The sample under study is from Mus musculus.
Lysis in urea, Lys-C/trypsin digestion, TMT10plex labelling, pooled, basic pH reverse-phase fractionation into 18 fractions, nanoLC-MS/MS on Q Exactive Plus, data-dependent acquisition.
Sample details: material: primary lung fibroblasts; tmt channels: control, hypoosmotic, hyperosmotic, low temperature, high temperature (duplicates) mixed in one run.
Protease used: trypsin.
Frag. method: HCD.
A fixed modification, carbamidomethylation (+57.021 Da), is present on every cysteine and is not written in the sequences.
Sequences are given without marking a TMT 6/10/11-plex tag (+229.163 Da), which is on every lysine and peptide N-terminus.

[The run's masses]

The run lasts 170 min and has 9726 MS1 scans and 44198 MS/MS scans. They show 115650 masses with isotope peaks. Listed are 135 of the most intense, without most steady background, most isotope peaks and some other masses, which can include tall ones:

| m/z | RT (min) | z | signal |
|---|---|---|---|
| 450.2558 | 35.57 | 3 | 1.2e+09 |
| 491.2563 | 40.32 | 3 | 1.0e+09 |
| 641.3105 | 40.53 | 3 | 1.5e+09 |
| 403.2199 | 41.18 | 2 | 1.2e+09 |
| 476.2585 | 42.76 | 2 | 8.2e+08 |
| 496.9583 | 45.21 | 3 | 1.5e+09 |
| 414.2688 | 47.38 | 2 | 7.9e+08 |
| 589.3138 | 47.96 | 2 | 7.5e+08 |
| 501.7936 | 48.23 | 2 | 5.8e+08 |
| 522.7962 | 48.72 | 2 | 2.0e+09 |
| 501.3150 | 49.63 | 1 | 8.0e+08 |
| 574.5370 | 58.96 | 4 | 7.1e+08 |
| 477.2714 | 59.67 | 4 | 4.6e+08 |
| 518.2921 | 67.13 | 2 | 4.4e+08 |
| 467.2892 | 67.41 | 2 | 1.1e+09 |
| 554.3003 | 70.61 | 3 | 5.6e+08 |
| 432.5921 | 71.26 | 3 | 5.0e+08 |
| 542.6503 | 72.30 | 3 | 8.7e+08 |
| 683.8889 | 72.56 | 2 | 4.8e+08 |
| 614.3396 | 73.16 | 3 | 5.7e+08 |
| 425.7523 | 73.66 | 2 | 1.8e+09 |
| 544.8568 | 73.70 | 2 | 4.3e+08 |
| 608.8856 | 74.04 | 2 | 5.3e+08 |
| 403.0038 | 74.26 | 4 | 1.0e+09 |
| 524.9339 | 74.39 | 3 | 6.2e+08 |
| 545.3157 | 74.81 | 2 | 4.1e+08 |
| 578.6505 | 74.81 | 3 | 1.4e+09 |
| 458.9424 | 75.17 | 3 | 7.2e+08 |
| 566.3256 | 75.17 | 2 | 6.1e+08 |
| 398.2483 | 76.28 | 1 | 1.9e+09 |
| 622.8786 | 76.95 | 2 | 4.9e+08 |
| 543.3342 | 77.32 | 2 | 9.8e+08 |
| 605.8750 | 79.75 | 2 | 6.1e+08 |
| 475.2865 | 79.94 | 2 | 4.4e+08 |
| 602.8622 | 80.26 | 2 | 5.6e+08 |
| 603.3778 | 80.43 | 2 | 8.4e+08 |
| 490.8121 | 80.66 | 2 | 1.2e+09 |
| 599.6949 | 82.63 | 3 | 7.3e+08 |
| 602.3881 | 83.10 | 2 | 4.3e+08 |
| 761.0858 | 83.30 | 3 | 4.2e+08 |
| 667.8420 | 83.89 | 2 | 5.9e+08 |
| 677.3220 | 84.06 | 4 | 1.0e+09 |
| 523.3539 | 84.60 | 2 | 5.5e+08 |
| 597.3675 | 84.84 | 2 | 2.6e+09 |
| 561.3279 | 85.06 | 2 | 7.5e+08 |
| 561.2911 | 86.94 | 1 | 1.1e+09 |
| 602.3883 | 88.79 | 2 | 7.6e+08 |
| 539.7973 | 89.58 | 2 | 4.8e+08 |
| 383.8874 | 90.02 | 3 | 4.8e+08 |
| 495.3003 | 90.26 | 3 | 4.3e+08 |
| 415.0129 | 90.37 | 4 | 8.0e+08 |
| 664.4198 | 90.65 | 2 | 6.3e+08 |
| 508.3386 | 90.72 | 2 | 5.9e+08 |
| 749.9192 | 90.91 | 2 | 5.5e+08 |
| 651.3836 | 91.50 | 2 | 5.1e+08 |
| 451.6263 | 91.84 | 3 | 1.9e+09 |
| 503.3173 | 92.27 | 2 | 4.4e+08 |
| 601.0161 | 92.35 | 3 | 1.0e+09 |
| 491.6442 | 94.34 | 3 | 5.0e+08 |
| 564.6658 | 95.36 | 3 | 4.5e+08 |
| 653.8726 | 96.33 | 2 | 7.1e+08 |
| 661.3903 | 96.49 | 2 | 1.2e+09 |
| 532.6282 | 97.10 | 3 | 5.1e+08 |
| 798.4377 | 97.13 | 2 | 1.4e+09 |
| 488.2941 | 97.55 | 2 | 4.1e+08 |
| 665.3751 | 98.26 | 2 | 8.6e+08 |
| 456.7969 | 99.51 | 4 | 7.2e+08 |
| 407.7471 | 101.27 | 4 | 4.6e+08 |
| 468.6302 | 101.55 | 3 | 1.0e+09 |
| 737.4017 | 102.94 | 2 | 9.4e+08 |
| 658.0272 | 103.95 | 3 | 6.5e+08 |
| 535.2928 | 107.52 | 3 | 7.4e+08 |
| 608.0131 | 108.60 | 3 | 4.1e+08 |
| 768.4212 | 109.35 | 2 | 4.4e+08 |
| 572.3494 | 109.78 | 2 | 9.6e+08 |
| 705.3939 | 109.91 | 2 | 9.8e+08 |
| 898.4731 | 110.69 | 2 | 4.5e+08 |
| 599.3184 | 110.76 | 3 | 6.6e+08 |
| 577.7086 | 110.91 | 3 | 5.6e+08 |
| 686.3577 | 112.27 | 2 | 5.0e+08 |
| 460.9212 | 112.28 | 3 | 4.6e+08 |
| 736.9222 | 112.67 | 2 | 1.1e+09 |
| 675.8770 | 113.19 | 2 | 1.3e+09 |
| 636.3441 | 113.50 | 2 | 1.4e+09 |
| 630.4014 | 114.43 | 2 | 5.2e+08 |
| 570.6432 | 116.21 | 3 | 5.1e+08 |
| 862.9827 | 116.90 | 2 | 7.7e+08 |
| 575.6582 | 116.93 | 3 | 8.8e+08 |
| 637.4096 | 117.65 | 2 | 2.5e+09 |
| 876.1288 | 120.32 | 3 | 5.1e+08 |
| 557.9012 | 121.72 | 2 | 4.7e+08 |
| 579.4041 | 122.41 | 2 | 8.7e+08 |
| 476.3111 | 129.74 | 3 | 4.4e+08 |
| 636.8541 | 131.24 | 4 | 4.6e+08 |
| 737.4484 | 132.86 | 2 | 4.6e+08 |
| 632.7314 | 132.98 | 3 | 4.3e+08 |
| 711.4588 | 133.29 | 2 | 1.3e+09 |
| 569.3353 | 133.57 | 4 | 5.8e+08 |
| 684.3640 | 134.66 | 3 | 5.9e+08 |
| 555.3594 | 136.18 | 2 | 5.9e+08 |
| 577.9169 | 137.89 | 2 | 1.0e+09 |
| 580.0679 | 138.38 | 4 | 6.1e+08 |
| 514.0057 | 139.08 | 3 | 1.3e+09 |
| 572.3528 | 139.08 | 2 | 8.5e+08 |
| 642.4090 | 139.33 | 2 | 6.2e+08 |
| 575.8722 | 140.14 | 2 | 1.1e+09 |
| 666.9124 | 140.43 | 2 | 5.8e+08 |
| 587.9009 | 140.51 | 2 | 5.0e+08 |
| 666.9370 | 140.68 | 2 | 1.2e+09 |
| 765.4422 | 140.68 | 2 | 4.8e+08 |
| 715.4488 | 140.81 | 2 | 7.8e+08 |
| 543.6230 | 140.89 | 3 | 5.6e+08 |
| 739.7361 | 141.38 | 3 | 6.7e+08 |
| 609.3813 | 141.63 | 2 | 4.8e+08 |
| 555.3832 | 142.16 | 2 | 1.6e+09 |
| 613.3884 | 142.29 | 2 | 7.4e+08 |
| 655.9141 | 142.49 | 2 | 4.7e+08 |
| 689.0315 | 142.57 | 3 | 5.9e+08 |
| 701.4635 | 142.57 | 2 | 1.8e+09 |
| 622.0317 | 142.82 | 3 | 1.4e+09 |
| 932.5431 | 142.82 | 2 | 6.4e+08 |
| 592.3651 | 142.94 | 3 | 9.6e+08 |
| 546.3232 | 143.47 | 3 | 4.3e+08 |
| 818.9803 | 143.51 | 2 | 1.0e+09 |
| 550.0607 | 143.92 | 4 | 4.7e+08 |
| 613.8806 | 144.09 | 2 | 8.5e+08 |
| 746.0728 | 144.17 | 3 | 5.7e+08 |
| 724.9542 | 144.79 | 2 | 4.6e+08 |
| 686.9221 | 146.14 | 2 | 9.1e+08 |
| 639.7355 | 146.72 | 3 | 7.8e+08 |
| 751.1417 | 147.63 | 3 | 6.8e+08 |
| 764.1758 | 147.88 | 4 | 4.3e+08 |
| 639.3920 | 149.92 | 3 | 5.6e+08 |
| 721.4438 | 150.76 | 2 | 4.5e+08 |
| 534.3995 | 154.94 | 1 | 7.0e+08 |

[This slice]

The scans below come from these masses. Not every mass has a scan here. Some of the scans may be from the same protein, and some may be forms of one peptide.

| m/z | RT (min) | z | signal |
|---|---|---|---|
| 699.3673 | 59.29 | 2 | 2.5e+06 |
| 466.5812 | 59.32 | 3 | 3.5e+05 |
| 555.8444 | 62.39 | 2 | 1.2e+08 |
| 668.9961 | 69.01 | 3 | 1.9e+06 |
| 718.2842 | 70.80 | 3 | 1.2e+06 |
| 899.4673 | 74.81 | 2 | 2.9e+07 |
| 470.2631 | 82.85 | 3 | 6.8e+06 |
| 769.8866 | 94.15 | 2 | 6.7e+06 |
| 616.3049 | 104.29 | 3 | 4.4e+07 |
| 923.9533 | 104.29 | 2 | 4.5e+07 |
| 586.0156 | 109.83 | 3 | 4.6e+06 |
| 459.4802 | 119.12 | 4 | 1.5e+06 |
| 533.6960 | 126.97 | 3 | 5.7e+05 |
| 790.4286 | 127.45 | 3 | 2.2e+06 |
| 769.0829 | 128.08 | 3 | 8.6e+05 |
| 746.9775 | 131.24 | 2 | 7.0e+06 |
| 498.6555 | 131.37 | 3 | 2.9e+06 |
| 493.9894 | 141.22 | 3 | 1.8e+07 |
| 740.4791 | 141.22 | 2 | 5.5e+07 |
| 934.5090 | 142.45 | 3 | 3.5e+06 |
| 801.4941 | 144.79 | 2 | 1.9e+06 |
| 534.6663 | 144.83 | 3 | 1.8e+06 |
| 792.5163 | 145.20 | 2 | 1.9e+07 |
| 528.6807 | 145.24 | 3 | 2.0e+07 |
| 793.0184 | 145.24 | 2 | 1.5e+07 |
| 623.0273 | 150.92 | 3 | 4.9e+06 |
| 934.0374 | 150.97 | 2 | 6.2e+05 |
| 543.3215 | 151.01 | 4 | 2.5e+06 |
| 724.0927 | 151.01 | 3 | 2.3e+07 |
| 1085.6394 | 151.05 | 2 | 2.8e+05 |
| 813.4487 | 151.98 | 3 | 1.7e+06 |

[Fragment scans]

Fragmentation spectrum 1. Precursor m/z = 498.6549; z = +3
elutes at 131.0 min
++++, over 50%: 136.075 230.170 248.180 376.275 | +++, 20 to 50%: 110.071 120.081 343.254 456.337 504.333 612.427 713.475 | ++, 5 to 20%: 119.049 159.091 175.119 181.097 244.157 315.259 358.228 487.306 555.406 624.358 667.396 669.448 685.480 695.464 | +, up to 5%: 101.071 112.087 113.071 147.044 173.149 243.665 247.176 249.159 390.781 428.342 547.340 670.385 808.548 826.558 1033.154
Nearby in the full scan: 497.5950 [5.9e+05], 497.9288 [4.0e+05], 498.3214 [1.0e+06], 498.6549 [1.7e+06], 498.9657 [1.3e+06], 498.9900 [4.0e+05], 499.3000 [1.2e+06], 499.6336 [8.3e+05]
Proposed peptides: {"LLVGTLYQK with an M+1 precursor": "99%"}
From: Serum paraoxonase/arylesterase 2 (Pon2, Q62086)
Fragment annotation: Imm-Q at 101.071 | Imm-Y at 136.075 | whole tag at 230.170 | y2-NH3++ at 244.157 | a1 at 315.259 | b1 at 343.254 | y1 at 376.275 | a2 at 428.342 | b2 at 456.337 | y2-NH3 at 487.306 | y2 at 504.333 | b3 at 555.406 | b4 at 612.427 | y3 at 667.396 | a5 at 685.480 | b5-H2O at 695.464 | b5 at 713.475 | b6-H2O at 808.548 | b6 at 826.558

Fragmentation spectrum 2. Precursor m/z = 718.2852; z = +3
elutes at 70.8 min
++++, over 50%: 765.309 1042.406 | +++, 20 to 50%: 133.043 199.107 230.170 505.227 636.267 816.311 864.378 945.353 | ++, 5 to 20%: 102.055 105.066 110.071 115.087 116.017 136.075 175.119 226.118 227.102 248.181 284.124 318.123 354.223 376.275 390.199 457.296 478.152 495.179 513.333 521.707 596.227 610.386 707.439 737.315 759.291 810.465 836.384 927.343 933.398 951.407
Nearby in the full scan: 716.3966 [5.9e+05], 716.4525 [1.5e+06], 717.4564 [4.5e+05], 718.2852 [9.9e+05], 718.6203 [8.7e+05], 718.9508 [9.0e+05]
Proposed peptides: {"CDMEVSCPEGYTCCR": "99%"}
From: Progranulin (Grn, P28798)
Fragment annotation: Imm-E at 102.055 | Imm-C(cam) at 133.043 | Imm-Y at 136.075 | y1 at 175.119 | internal-PE-CO at 199.107 | internal-PE at 227.102 | whole tag at 230.170 | internal-PEG at 284.124 | y2-NH3 at 318.123 | b1 at 390.199 | y3-NH3 at 478.152 | y3 at 495.179 | b2 at 505.227 | y8++ at 521.707 | y4 at 596.227 | b3 at 636.267 | a4 at 737.315 | y5 at 759.291 | b4 at 765.309 | y6 at 816.311 | a5 at 836.384 | b5 at 864.378 | y7-H2O at 927.343 | b6-H2O at 933.398 | y7 at 945.353 | b6 at 951.407 | y8 at 1042.406

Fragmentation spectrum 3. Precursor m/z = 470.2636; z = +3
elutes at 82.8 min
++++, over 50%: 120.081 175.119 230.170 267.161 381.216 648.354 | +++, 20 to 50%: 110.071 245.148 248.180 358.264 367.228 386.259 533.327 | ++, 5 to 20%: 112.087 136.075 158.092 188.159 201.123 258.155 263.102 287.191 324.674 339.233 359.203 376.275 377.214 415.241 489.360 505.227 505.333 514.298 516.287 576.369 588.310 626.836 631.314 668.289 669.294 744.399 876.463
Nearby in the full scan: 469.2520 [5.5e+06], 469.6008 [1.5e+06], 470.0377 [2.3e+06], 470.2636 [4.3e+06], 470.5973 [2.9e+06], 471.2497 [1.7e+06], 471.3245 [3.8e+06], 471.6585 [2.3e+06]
Proposed peptides: {"GVFDLDTTRR": "99%"}
From: Probable imidazolonepropionase (Amdhd1, Q9DBA8)
Fragment annotation: Imm-R-NH3 at 112.087 | Imm-F at 120.081 | y1-NH3 at 158.092 | y1 at 175.119 | whole tag at 230.170 | y4-H2O++ at 258.155 | internal-FD at 263.102 | y4++ at 267.161 | b1 at 287.191 | y5++ at 324.674 | a2 at 358.264 | internal-TTR at 359.203 | y6++ at 381.216 | b2 at 386.259 | y3-NH3 at 415.241 | a3 at 505.333 | y4-NH3 at 516.287 | b3 at 533.327 | y5-NH3 at 631.314 | b4 at 648.354 | y6-NH3 at 744.399 | b6 at 876.463

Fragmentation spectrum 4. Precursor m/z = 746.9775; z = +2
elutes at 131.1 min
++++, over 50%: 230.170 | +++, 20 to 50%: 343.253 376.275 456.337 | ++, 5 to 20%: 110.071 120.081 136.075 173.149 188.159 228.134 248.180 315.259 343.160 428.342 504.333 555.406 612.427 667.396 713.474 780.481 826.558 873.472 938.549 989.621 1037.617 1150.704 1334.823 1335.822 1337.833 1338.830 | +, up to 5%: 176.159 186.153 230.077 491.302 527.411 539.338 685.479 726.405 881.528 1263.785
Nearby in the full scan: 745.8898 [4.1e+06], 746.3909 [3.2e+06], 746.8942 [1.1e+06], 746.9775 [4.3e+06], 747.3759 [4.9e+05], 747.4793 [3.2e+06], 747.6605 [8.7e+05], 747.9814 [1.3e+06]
Proposed peptides: {"LLVGTLYQK": "99%"}
From: Serum paraoxonase/arylesterase 2 (Pon2, Q62086)
Fragment annotation: Imm-Y at 136.075 | whole tag at 230.170 | a1 at 315.259 | b1 at 343.253 | y1 at 376.275 | a2 at 428.342 | b2 at 456.337 | y2 at 504.333 | a3 at 527.411 | b3 at 555.406 | b4 at 612.427 | y3 at 667.396 | a5 at 685.479 | b5 at 713.474 | y4 at 780.481 | b6 at 826.558 | y5 at 881.528 | y6 at 938.549 | b7 at 989.621 | y7 at 1037.617 | y8 at 1150.704

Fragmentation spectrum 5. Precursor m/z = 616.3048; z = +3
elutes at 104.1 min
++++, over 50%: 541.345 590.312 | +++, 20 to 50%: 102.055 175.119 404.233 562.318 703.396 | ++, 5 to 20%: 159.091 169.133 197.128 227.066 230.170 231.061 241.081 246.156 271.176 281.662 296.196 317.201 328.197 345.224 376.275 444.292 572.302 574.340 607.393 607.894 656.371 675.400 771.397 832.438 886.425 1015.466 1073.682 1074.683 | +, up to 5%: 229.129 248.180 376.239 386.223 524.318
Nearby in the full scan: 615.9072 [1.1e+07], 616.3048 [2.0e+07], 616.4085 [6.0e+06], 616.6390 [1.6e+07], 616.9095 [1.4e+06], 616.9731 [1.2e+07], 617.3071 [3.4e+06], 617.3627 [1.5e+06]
Proposed peptides: {"SSWLEEDDDPVVAR": "99%"}
From: Prolyl 4-hydroxylase subunit alpha-2 (P4ha2, Q60716)
Fragment annotation: Imm-E at 102.055 | Imm-W at 159.091 | internal-PV-CO at 169.133 | y1 at 175.119 | internal-PV at 197.128 | y2-NH3 at 229.129 | whole tag at 230.170 | internal-DD at 231.061 | y2 at 246.156 | y5++ at 271.176 | internal-PVV at 296.196 | b1 at 317.201 | y3-NH3 at 328.197 | y3 at 345.224 | a2 at 376.239 | b2-H2O at 386.223 | b2 at 404.233 | y4 at 444.292 | y5-NH3 at 524.318 | y5 at 541.345 | a3 at 562.318 | b3-H2O at 572.302 | b3 at 590.312 | y6 at 656.371 | a4 at 675.400 | b4 at 703.396 | y7 at 771.397 | b5 at 832.438 | y8 at 886.425 | y9 at 1015.466

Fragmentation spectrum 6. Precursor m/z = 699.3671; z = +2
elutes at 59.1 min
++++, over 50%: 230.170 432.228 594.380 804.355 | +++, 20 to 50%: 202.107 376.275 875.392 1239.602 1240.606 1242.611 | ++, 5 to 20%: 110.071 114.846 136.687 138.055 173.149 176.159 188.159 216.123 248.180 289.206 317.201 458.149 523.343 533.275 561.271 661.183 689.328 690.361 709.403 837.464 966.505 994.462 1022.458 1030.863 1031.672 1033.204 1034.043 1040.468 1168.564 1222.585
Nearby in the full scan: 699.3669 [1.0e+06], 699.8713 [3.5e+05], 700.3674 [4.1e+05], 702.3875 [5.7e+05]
Proposed peptides: {"SDEQDAFK": "99%"}
From: a variant or close relative of Prolyl 4-hydroxylase subunit alpha-2 (P4ha2, Q60716)
Fragment annotation: whole tag at 230.170 | a1 at 289.206 | b1 at 317.201 | y1 at 376.275 | b2 at 432.228 | y2 at 523.343 | a3 at 533.275 | b3 at 561.271 | y3 at 594.380 | b4 at 689.328 | p-H2O++ at 690.361 | y4 at 709.403 | b5 at 804.355 | y5 at 837.464 | b6 at 875.392 | y6 at 966.505 | a7 at 994.462 | b7 at 1022.458

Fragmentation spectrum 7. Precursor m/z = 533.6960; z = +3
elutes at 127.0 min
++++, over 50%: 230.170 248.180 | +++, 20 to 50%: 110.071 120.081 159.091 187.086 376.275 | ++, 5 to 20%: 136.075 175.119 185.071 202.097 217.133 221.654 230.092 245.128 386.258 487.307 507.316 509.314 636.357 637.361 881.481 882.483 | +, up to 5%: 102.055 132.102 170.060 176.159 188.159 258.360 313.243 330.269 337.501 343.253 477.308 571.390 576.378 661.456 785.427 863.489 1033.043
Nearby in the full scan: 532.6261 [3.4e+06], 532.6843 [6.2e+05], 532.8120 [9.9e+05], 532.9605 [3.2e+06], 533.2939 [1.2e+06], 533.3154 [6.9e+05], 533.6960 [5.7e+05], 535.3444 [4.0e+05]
Proposed peptides: none found

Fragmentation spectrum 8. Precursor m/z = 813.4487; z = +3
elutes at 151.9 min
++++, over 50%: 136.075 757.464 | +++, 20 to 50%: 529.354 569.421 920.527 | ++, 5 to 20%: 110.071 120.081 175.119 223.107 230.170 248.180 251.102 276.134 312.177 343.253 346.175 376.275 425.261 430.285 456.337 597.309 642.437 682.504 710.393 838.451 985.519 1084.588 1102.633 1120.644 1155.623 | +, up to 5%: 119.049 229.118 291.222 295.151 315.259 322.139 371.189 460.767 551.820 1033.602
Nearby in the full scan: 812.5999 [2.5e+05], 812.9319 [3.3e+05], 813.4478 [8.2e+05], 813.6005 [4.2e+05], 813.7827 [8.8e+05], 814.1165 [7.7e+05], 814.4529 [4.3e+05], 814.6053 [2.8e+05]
Proposed peptides: {"SLVLDYLSYAVFQLGDLHR": "98%"}
From: Prolyl 4-hydroxylase subunit alpha-2 (P4ha2, Q60716)
Fragment annotation: Imm-H at 110.071 | Imm-F at 120.081 | Imm-Y at 136.075 | y1 at 175.119 | internal-SY-CO at 223.107 | internal-LD at 229.118 | whole tag at 230.170 | internal-SY at 251.102 | internal-FQ at 276.134 | y2-NH3 at 295.151 | y2 at 312.177 | internal-SYA at 322.139 | y3 at 425.261 | b2 at 430.285 | b3 at 529.354 | y5 at 597.309 | b4 at 642.437 | y6 at 710.393 | b5 at 757.464 | y7 at 838.451 | b6 at 920.527 | y8 at 985.519 | b7 at 1033.602 | y9 at 1084.588 | b8-H2O at 1102.633 | b8 at 1120.644 | y10 at 1155.623

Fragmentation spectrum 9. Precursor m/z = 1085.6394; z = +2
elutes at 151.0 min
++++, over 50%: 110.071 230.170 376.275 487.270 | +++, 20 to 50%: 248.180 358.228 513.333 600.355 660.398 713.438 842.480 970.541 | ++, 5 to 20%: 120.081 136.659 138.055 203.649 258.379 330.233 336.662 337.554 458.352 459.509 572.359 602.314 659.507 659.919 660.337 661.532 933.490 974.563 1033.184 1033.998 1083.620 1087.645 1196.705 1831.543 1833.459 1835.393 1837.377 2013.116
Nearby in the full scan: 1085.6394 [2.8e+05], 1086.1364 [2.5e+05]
Proposed peptides: {"QEIIEQLLSNIFHK": "99%"}
From: Serine/threonine-protein phosphatase 6 regulatory subunit 3 (Ppp6r3, Q922D4)
Fragment annotation: Imm-H at 110.071 | Imm-F at 120.081 | whole tag at 230.170 | a1 at 330.233 | b1 at 358.228 | y1 at 376.275 | b2 at 487.270 | y2 at 513.333 | a3 at 572.359 | b3 at 600.355 | y3 at 660.398 | b4 at 713.438 | b5 at 842.480 | b6 at 970.541 | y6 at 974.563 | b7 at 1083.620 | y7 at 1087.645 | b8 at 1196.705

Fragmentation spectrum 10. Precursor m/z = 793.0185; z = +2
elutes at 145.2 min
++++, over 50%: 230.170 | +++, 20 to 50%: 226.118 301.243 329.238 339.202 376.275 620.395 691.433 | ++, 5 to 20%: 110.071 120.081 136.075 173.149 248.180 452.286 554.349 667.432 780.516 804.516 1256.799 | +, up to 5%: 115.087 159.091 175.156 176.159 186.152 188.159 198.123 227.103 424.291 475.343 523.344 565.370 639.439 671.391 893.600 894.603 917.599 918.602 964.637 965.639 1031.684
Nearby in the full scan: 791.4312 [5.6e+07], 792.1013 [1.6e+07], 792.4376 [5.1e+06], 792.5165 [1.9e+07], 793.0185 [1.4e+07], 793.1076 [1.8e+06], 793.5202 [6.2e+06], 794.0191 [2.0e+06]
Proposed peptides: {"VPQLLIAPFK with an M+1 precursor": "99%"}
From: Prolyl 4-hydroxylase subunit alpha-2 (P4ha2, Q60716)
Fragment annotation: Imm-F at 120.081 | internal-PQ-CO at 198.123 | internal-PQ at 226.118 | whole tag at 230.170 | a1 at 301.243 | b1 at 329.238 | internal-PQL at 339.202 | y1 at 376.275 | internal-PQLL at 452.286 | y2 at 523.344 | b3 at 554.349 | internal-PQLLI at 565.370 | y3 at 620.395 | a4 at 639.439 | b4 at 667.432 | y4 at 691.433 | b5 at 780.516 | y5 at 804.516 | b6 at 893.600 | b6 isotope at 894.603 | y6 at 917.599 | y6 isotope at 918.602 | b7 at 964.637 | b7 isotope at 965.639

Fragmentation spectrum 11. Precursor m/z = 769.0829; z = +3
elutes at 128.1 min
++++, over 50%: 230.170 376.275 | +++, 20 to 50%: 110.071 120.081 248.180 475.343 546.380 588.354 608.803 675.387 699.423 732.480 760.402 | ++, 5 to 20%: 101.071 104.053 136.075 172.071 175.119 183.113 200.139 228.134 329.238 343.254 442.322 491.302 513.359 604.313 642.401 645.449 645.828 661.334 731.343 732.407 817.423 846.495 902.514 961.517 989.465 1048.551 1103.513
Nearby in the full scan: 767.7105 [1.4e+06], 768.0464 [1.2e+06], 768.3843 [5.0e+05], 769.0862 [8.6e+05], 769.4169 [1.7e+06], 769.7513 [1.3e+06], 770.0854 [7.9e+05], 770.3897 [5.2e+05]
Proposed peptides: {"LVAEGFDSANGINISPDK": "99%"}
From: Serum paraoxonase/arylesterase 2 (Pon2, Q62086)
Fragment annotation: Imm-F at 120.081 | internal-NG at 172.071 | internal-IN-CO at 200.139 | internal-IN at 228.134 | whole tag at 230.170 | b1 at 343.254 | y1 at 376.275 | b2 at 442.322 | y2 at 491.302 | b3 at 513.359 | y3 at 588.354 | b4 at 642.401 | y4 at 675.387 | b5 at 699.423 | b6 at 846.495 | y6 at 902.514 | b7 at 961.517 | b8 at 1048.551

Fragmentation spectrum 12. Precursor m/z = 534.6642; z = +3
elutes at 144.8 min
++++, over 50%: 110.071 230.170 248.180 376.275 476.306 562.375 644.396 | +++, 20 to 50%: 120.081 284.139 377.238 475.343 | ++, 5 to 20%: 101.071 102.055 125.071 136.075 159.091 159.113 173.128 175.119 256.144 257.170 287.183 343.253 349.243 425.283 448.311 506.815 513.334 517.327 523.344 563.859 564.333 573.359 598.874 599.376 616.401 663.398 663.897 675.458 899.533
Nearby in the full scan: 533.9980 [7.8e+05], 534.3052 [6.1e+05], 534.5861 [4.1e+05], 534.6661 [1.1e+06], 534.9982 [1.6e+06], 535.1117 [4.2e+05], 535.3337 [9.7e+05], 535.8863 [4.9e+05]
Proposed peptides: {"FVPAPWLSVK": "99%"}
From: AP-2 complex subunit alpha-1 (Ap2a1, P17426) (or a close relative)
Fragment annotation: Imm-F at 120.081 | Imm-W at 159.091 | whole tag at 230.170 | internal-PW-CO at 256.144 | internal-PW at 284.139 | a1 at 349.243 | y1 at 376.275 | b1 at 377.238 | a2 at 448.311 | y2 at 475.343 | b2 at 476.306 | y3 at 562.375 | b3 at 573.359 | a4 at 616.401 | b4 at 644.396 | y4 at 675.458

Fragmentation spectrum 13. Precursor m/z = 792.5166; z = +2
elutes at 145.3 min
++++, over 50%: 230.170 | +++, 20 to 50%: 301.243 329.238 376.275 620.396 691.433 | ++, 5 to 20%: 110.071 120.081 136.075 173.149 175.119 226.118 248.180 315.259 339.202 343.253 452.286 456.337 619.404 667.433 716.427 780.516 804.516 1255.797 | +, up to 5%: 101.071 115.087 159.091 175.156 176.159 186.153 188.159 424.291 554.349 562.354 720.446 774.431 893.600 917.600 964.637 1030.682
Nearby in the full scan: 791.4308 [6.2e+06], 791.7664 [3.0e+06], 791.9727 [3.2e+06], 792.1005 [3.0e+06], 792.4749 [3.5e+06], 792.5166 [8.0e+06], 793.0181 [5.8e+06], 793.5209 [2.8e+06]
Proposed peptides: {"VPQLLIAPFK": "99%"}
From: Prolyl 4-hydroxylase subunit alpha-2 (P4ha2, Q60716)
Fragment annotation: Imm-Q at 101.071 | Imm-F at 120.081 | internal-PQ at 226.118 | whole tag at 230.170 | a1 at 301.243 | b1 at 329.238 | internal-PQL at 339.202 | y1 at 376.275 | internal-PQLL at 452.286 | b3 at 554.349 | y3 at 620.396 | b4 at 667.433 | y4 at 691.433 | b5 at 780.516 | y5 at 804.516 | b6 at 893.600 | y6 at 917.600 | b7 at 964.637 | y7 at 1030.682 | y9 at 1255.797

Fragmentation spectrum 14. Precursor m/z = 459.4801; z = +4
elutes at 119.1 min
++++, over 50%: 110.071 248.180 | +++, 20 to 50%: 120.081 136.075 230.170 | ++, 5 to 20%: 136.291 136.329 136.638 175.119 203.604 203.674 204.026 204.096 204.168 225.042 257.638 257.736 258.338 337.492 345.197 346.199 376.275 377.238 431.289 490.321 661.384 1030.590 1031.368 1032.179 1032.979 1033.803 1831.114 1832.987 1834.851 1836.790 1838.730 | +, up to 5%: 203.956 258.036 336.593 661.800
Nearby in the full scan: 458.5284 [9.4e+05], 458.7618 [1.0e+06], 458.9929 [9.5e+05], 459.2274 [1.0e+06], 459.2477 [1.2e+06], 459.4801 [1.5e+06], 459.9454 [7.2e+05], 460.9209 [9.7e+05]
Proposed peptides: none found

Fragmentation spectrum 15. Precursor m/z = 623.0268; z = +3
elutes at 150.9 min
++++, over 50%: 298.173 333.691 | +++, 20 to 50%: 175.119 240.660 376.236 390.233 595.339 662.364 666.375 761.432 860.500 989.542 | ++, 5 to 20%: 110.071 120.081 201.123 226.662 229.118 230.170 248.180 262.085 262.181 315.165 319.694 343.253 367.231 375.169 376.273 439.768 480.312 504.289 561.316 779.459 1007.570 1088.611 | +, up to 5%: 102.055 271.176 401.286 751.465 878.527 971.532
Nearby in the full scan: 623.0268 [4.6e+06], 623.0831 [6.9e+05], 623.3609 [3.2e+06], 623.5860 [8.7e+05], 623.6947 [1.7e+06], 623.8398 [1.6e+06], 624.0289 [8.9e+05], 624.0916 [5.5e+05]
Proposed peptides: {"LHDAIVEVVTCLLR": "99%"}
From: Dynamin-1-like protein (Dnm1l, Q8K1M6)
Fragment annotation: Imm-E at 102.055 | Imm-H at 110.071 | y1 at 175.119 | internal-VT at 201.123 | internal-VE at 229.118 | whole tag at 230.170 | b2++ at 240.660 | internal-TC at 262.085 | y2-NH3 at 271.176 | b3++ at 298.173 | b4++ at 333.691 | b1 at 343.253 | internal-TCL at 375.169 | b5++ at 390.233 | y3 at 401.286 | b6++ at 439.768 | b2 at 480.312 | b7++ at 504.289 | y4 at 561.316 | b3 at 595.339 | y5 at 662.364 | b4 at 666.375 | a5 at 751.465 | y6 at 761.432 | b5 at 779.459 | y7 at 860.500 | b6 at 878.527 | y8-H2O at 971.532 | y8 at 989.542 | b7 at 1007.570 | y9 at 1088.611

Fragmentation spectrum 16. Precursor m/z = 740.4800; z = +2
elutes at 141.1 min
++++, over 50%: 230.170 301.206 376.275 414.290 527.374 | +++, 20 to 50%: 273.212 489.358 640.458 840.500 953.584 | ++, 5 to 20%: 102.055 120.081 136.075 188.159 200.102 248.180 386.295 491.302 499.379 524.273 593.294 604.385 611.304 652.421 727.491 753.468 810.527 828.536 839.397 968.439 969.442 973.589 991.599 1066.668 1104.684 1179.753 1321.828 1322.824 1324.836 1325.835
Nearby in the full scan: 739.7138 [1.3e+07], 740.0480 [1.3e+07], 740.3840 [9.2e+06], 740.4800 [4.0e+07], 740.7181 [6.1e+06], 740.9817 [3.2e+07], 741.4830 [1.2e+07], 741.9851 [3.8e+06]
Proposed peptides: {"ALLLSTYIK": "99%"}
From: AP-2 complex subunit alpha-1 (Ap2a1, P17426) (or a close relative)
Fragment annotation: Imm-Y at 136.075 | whole tag at 230.170 | a1 at 273.212 | b1 at 301.206 | y1 at 376.275 | a2 at 386.295 | b2 at 414.290 | y2 at 489.358 | a3 at 499.379 | b3 at 527.374 | b4 at 640.458 | y3 at 652.421 | b5 at 727.491 | y4 at 753.468 | b6-H2O at 810.527 | b6 at 828.536 | y5 at 840.500 | y6 at 953.584 | b7-H2O at 973.589 | b7 at 991.599 | y7 at 1066.668 | b8 at 1104.684 | y8 at 1179.753
Probably co-isolated: YMSPMEAQEFGILDK [z=3] - y2 at 491.302 | b2 at 524.273 | y3 at 604.385 | b3 at 611.304 | b5 at 839.397 | b6 at 968.439

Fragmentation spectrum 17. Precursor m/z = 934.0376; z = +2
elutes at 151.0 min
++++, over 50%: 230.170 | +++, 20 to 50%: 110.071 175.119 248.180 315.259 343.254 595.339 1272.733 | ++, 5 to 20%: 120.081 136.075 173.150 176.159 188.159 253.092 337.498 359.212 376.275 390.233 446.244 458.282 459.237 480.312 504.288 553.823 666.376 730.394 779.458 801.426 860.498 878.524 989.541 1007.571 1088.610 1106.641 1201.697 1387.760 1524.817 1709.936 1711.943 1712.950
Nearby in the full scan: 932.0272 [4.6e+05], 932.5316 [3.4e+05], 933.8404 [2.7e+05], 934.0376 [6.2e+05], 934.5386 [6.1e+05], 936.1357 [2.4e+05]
The same neutral mass as scan 15, in a different charge state and at about the same time. Recurring here: scan 15's b5, b6, b7, b7++, y1, y7, y8 and y9.
Proposed peptides: {"LHDAIVEVVTCLLR": "99%"}
From: Dynamin-1-like protein (Dnm1l, Q8K1M6)
Fragment annotation: Imm-H at 110.071 | y1 at 175.119 | whole tag at 230.170 | internal-HD at 253.092 | a1 at 315.259 | b1 at 343.254 | b2 at 480.312 | b7++ at 504.288 | b8++ at 553.823 | b3 at 595.339 | b4 at 666.376 | b5 at 779.458 | y7 at 860.498 | b6 at 878.524 | y8 at 989.541 | b7 at 1007.571 | y9 at 1088.610 | b8 at 1106.641 | y10 at 1201.697 | y11 at 1272.733 | y12 at 1387.760 | y13 at 1524.817

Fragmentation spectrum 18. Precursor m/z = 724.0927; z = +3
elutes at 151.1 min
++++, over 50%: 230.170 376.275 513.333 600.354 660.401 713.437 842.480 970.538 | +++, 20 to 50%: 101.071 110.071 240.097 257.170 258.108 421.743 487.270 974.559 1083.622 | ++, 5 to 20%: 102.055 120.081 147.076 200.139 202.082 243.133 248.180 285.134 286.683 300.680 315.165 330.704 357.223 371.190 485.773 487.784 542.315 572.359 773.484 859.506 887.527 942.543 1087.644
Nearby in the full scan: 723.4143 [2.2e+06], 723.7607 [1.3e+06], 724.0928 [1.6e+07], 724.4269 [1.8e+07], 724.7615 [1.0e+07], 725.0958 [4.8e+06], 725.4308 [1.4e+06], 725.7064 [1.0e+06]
Same neutral mass as scan 9, in a different charge state and at about the same time. The peaks in common include that scan's b5, b6, b7, y1, y2, y3, y6 and y7.
Proposed peptides: {"QEIIEQLLSNIFHK": "99%"}
From: Serine/threonine-protein phosphatase 6 regulatory subunit 3 (Ppp6r3, Q922D4)
Fragment annotation: Imm-Q at 101.071 | Imm-E at 102.055 | Imm-H at 110.071 | Imm-F at 120.081 | internal-SN at 202.082 | whole tag at 230.170 | internal-EQ-H2O at 240.097 | internal-EI at 243.133 | y2++ at 257.170 | internal-EQ at 258.108 | internal-FH at 285.134 | internal-LSN at 315.165 | y3++ at 330.704 | internal-IEQ at 371.190 | y1 at 376.275 | b2 at 487.270 | y6++ at 487.784 | y2 at 513.333 | a3 at 572.359 | b3 at 600.354 | y3 at 660.401 | b4 at 713.437 | y4 at 773.484 | b5 at 842.480 | y5 at 887.527 | a6 at 942.543 | b6 at 970.538 | y6 at 974.559 | b7 at 1083.622 | y7 at 1087.644

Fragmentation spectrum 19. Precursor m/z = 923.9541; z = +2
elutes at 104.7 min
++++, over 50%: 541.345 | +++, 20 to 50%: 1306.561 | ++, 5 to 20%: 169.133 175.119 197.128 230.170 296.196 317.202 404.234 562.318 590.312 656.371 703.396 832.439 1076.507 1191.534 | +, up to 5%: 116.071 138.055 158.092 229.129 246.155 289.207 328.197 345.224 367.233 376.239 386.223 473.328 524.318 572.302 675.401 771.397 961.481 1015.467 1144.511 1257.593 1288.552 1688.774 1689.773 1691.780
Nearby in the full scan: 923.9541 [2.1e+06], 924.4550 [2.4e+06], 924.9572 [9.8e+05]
Same neutral mass as scan 5, in a different charge state. The peaks in common include scan 5's b5, y1, y2, y3, y5, y6, y7 and y9.
Proposed peptides: {"SSWLEEDDDPVVAR": "99%"}
From: Prolyl 4-hydroxylase subunit alpha-2 (P4ha2, Q60716)
Fragment annotation: y1-NH3 at 158.092 | internal-PV-CO at 169.133 | y1 at 175.119 | internal-PV at 197.128 | y2-NH3 at 229.129 | whole tag at 230.170 | y2 at 246.155 | a1 at 289.207 | internal-PVV at 296.196 | b1 at 317.202 | y3-NH3 at 328.197 | y3 at 345.224 | internal-PVVA at 367.233 | a2 at 376.239 | b2-H2O at 386.223 | b2 at 404.234 | y5-NH3 at 524.318 | y5 at 541.345 | a3 at 562.318 | b3-H2O at 572.302 | b3 at 590.312 | y6 at 656.371 | a4 at 675.401 | b4 at 703.396 | y7 at 771.397 | b5 at 832.439 | b6 at 961.481 | y9 at 1015.467 | b7 at 1076.507 | y10 at 1144.511 | b8 at 1191.534 | y11 at 1257.593 | b9-H2O at 1288.552 | b9 at 1306.561

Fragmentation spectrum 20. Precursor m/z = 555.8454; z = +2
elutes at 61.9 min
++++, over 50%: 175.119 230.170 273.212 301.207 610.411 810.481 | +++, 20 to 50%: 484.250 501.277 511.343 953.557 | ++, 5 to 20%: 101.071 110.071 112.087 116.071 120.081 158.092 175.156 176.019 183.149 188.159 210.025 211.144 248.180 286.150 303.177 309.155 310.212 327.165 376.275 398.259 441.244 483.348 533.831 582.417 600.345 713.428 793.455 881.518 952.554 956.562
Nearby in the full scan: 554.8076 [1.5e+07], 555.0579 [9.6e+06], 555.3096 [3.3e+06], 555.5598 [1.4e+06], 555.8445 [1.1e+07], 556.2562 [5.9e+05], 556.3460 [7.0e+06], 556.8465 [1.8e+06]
Proposed peptides: {"APLVPTQR": "99%"}
From: Podoplanin (Pdpn, Q62011)
Fragment annotation: Imm-Q at 101.071 | Imm-R-NH3 at 112.087 | y1-NH3 at 158.092 | y1 at 175.119 | internal-PL-CO at 183.149 | internal-PL at 211.144 | whole tag at 230.170 | a1 at 273.212 | y2-NH3 at 286.150 | b1 at 301.207 | y2 at 303.177 | internal-PTQ-H2O at 309.155 | internal-PLV at 310.212 | internal-PTQ at 327.165 | b2 at 398.259 | a3 at 483.348 | y4-NH3 at 484.250 | y4 at 501.277 | b3 at 511.343 | a4 at 582.417 | y5 at 600.345 | b4 at 610.411 | y6 at 713.428 | y7-NH3 at 793.455 | y7 at 810.481

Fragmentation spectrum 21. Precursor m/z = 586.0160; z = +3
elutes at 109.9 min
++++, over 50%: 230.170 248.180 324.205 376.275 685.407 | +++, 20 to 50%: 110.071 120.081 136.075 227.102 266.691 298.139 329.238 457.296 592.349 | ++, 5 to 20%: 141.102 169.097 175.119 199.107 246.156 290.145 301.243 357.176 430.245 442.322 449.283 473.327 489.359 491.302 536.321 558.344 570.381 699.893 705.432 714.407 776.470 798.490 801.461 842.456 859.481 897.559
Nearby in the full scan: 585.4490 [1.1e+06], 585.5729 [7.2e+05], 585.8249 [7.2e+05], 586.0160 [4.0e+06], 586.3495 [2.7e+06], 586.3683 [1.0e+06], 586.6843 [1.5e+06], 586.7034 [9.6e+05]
Proposed peptides: {"VLQDLVPDDRK": "99%"}
From: Zinc finger protein 512 (Znf512, Q69Z99)
Fragment annotation: whole tag at 230.170 | y2++ at 266.691 | a1 at 301.243 | y3++ at 324.205 | b1 at 329.238 | internal-LQD at 357.176 | y1 at 376.275 | y5++ at 430.245 | b2 at 442.322 | y7++ at 536.321 | b3 at 570.381 | b4 at 685.407 | y10++ at 714.407 | b5 at 798.490 | y5-NH3 at 842.456 | y5 at 859.481 | b6 at 897.559

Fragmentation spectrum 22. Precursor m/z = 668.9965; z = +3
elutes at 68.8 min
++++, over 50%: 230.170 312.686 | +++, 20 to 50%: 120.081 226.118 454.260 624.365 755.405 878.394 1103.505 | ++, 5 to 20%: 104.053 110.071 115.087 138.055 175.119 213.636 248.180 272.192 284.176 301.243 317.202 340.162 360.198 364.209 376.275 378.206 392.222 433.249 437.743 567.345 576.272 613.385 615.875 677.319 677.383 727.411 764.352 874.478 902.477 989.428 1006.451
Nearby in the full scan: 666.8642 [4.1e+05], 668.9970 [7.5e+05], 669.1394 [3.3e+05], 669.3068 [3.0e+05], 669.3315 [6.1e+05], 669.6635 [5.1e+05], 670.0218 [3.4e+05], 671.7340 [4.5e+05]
Proposed peptides: {"SHLGMFPQNSTSEANR": "99%"}
From: Peptidyl-tRNA hydrolase 2, mitochondrial (Ptrh2, Q8R2Y8)
Fragment annotation: Imm-M at 104.053 | Imm-H at 110.071 | Imm-F at 120.081 | y1 at 175.119 | internal-PQ at 226.118 | whole tag at 230.170 | b3++ at 284.176 | b4++ at 312.686 | b1 at 317.202 | internal-PQN at 340.162 | y3 at 360.198 | b5++ at 378.206 | b2 at 454.260 | b3 at 567.345 | y5 at 576.272 | b4 at 624.365 | y6 at 677.319 | a5 at 727.411 | b5 at 755.405 | y7 at 764.352 | a6 at 874.478 | y8 at 878.394 | b6 at 902.477 | y9-NH3 at 989.428 | y9 at 1006.451 | y10 at 1103.505

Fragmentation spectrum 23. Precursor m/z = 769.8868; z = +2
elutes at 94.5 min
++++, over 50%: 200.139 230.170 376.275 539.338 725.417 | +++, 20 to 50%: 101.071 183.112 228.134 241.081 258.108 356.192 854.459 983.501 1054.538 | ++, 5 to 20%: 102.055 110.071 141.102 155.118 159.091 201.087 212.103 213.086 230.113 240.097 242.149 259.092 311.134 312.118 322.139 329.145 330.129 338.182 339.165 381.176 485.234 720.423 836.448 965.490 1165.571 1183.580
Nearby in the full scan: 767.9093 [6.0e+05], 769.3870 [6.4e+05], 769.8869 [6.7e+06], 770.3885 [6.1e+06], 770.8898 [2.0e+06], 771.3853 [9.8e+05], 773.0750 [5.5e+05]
Proposed peptides: unassigned

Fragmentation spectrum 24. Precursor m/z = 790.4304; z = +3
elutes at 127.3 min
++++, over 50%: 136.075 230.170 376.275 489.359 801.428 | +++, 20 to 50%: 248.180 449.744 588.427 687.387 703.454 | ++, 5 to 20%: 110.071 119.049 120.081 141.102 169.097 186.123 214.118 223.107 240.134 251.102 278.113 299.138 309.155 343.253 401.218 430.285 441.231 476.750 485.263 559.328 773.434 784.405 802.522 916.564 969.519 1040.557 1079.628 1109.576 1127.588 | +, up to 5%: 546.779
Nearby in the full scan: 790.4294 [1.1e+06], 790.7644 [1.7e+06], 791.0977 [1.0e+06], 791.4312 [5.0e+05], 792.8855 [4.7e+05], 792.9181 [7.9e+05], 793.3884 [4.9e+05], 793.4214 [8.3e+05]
Proposed peptides: {"LSEQNPAASYYNVDVLK": "99%"}
From: F-BAR domain only protein 2 (Fcho2, Q3UQN2)
Fragment annotation: Imm-Y at 136.075 | internal-PA-CO at 141.102 | internal-PA at 169.097 | internal-NV-CO at 186.123 | internal-NV at 214.118 | internal-SY-CO at 223.107 | whole tag at 230.170 | internal-PAA at 240.134 | internal-SY at 251.102 | internal-YN at 278.113 | b1 at 343.253 | y1 at 376.275 | b2 at 430.285 | y2 at 489.359 | b3 at 559.328 | y3 at 588.427 | b4 at 687.387 | y4 at 703.454 | a5 at 773.434 | b5-NH3 at 784.405 | b5 at 801.428 | y5 at 802.522 | y6 at 916.564 | b7 at 969.519 | b8 at 1040.557 | y7 at 1079.628 | b9-H2O at 1109.576 | b9 at 1127.588

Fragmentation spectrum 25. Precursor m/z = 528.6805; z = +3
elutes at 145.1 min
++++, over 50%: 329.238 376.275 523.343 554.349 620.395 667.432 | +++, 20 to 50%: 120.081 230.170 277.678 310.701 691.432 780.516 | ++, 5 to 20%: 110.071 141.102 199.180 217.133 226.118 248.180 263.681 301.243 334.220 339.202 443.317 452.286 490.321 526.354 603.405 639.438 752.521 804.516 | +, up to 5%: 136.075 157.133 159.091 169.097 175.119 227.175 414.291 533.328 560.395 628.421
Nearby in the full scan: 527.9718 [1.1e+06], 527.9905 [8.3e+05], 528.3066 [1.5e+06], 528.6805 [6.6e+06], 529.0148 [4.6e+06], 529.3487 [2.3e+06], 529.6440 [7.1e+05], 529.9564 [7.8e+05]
Same neutral mass as scan 13, at another charge and at about the same time. Recurring here: scan 13's b1, b3, b4, b5, y1, y3, y4 and y5.
Proposed peptides: {"VPQLLIAPFK": "99%"}
From: Prolyl 4-hydroxylase subunit alpha-2 (P4ha2, Q60716)
Fragment annotation: Imm-F at 120.081 | internal-AP-CO at 141.102 | internal-AP at 169.097 | internal-LL-CO at 199.180 | internal-PQ at 226.118 | internal-LL at 227.175 | whole tag at 230.170 | a1 at 301.243 | y3++ at 310.701 | b1 at 329.238 | internal-PQL at 339.202 | y1 at 376.275 | internal-PQLL at 452.286 | y2 at 523.343 | a3 at 526.354 | b3 at 554.349 | y3 at 620.395 | a4 at 639.438 | b4 at 667.432 | y4 at 691.432 | a5 at 752.521 | b5 at 780.516 | y5 at 804.516

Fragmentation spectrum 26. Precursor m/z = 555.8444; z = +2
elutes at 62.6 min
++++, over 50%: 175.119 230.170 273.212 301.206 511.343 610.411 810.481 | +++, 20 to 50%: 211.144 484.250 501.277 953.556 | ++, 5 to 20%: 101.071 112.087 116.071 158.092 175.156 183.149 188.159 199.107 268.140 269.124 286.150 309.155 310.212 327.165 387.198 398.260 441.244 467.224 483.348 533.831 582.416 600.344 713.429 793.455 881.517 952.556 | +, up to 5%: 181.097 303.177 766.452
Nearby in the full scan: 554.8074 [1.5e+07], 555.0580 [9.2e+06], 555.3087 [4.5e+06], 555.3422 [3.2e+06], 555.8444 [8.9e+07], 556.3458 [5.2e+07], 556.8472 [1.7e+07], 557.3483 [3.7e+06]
The same precursor as scan 20. Recurring here: scan 20's b3, b4, y1, y2, y4, y5, y6 and y7.
Proposed peptides: {"APLVPTQR": "99%"}
From: Podoplanin (Pdpn, Q62011)
Fragment annotation: Imm-Q at 101.071 | Imm-R-NH3 at 112.087 | y1-NH3 at 158.092 | y1 at 175.119 | internal-PT-H2O at 181.097 | internal-PL-CO at 183.149 | internal-PT at 199.107 | internal-PL at 211.144 | whole tag at 230.170 | a1 at 273.212 | y2-NH3 at 286.150 | b1 at 301.206 | y2 at 303.177 | internal-PTQ-H2O at 309.155 | internal-PLV at 310.212 | internal-PTQ at 327.165 | y3-NH3 at 387.198 | b2 at 398.260 | a3 at 483.348 | y4-NH3 at 484.250 | y4 at 501.277 | b3 at 511.343 | a4 at 582.416 | y5 at 600.344 | b4 at 610.411 | y6 at 713.429 | y7-NH3 at 793.455 | y7 at 810.481

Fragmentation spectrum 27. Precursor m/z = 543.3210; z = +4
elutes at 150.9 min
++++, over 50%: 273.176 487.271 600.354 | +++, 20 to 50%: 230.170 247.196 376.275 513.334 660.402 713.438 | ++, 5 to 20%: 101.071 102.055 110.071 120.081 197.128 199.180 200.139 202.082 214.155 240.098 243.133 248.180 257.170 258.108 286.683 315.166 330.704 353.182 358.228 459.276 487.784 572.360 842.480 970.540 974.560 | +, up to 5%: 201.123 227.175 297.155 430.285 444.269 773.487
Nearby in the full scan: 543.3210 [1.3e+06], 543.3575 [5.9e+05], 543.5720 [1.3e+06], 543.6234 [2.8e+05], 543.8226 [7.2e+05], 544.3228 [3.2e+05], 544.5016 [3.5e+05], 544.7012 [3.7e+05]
The same neutral mass as scan 18, in a different charge state and at about the same time. Shared peaks include that scan's y1, y2, y2++, y3, y3++, y4, y6 and y6++.
Proposed peptides: {"QEIIEQLLSNIFHK": "99%"}
From: Serine/threonine-protein phosphatase 6 regulatory subunit 3 (Ppp6r3, Q922D4)
Fragment annotation: Imm-Q at 101.071 | Imm-E at 102.055 | Imm-H at 110.071 | Imm-F at 120.081 | internal-II-CO at 199.180 | internal-LS at 201.123 | internal-SN at 202.082 | internal-II at 227.175 | whole tag at 230.170 | internal-EQ-H2O at 240.098 | internal-EI at 243.133 | y2++ at 257.170 | internal-EQ at 258.108 | internal-LSN-H2O at 297.155 | internal-LSN at 315.166 | y3++ at 330.704 | b1 at 358.228 | y1 at 376.275 | y5++ at 444.269 | a2 at 459.276 | b2 at 487.271 | y6++ at 487.784 | y2 at 513.334 | a3 at 572.360 | b3 at 600.354 | y3 at 660.402 | b4 at 713.438 | y4 at 773.487 | b5 at 842.480 | b6 at 970.540 | y6 at 974.560

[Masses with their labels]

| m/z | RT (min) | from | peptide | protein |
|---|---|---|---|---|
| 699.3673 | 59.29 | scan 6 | SDEQDAFK | a variant or close relative of P4ha2 |
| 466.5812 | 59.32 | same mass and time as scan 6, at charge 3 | SDEQDAFK | a variant or close relative of P4ha2 |
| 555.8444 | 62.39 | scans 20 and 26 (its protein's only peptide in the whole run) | APLVPTQR | Pdpn (rests on one peptide) |
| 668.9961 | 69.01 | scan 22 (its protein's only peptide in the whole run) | SHLGMFPQNSTSEANR | Ptrh2 (rests on one peptide) |
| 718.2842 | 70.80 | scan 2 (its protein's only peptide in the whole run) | CDMEVSCPEGYTCCR | Grn (rests on one peptide) |
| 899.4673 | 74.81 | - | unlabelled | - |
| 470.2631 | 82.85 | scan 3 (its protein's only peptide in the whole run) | GVFDLDTTRR | Amdhd1 (rests on one peptide) |
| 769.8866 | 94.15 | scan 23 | unlabelled | - |
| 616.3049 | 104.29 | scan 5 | SSWLEEDDDPVVAR | P4ha2 |
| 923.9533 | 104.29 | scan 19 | SSWLEEDDDPVVAR | P4ha2 |
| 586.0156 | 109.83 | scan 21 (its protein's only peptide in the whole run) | VLQDLVPDDRK | Znf512 (rests on one peptide) |
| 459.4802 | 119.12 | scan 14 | unlabelled | - |
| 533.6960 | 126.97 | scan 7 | unlabelled | - |
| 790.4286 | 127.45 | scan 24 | LSEQNPAASYYNVDVLK | Fcho2 |
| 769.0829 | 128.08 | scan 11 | LVAEGFDSANGINISPDK | Pon2 |
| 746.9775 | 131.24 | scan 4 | LLVGTLYQK | Pon2 |
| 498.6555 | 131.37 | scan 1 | LLVGTLYQK with an M+1 precursor | Pon2 |
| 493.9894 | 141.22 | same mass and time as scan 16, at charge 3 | ALLLSTYIK | Ap2a1 (or a close relative) |
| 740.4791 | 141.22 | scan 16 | ALLLSTYIK | Ap2a1 (or a close relative) |
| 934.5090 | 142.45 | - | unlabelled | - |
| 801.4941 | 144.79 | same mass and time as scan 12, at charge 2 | FVPAPWLSVK | Ap2a1 (or a close relative) |
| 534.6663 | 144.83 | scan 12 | FVPAPWLSVK | Ap2a1 (or a close relative) |
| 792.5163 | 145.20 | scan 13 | VPQLLIAPFK | P4ha2 |
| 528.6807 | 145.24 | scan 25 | VPQLLIAPFK | P4ha2 |
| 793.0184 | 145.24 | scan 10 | VPQLLIAPFK with an M+1 precursor | P4ha2 |
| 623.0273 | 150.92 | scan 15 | LHDAIVEVVTCLLR | Dnm1l |
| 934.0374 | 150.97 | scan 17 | LHDAIVEVVTCLLR | Dnm1l |
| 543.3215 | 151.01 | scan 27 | QEIIEQLLSNIFHK | Ppp6r3 |
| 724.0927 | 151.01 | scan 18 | QEIIEQLLSNIFHK | Ppp6r3 |
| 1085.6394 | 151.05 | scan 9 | QEIIEQLLSNIFHK | Ppp6r3 |
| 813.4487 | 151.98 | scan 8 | SLVLDYLSYAVFQLGDLHR | P4ha2 |

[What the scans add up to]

- Scans 1, 4 and 11: 2 peptides of Serum paraoxonase/arylesterase 2 (Pon2, Q62086). These scans cover residues 214-231 and 340-348 of its 354 residues.
- Scans 5, 6, 8, 10, 13, 19 and 25: 4 peptides of Prolyl 4-hydroxylase subunit alpha-2 (P4ha2, Q60716) or of its close relatives.
- Scans 12 and 16: 2 peptides of AP-2 complex subunit alpha-1 (Ap2a1, P17426). These scans cover residues 251-260 and 539-547 of its 977 residues. Each could also come from a close relative.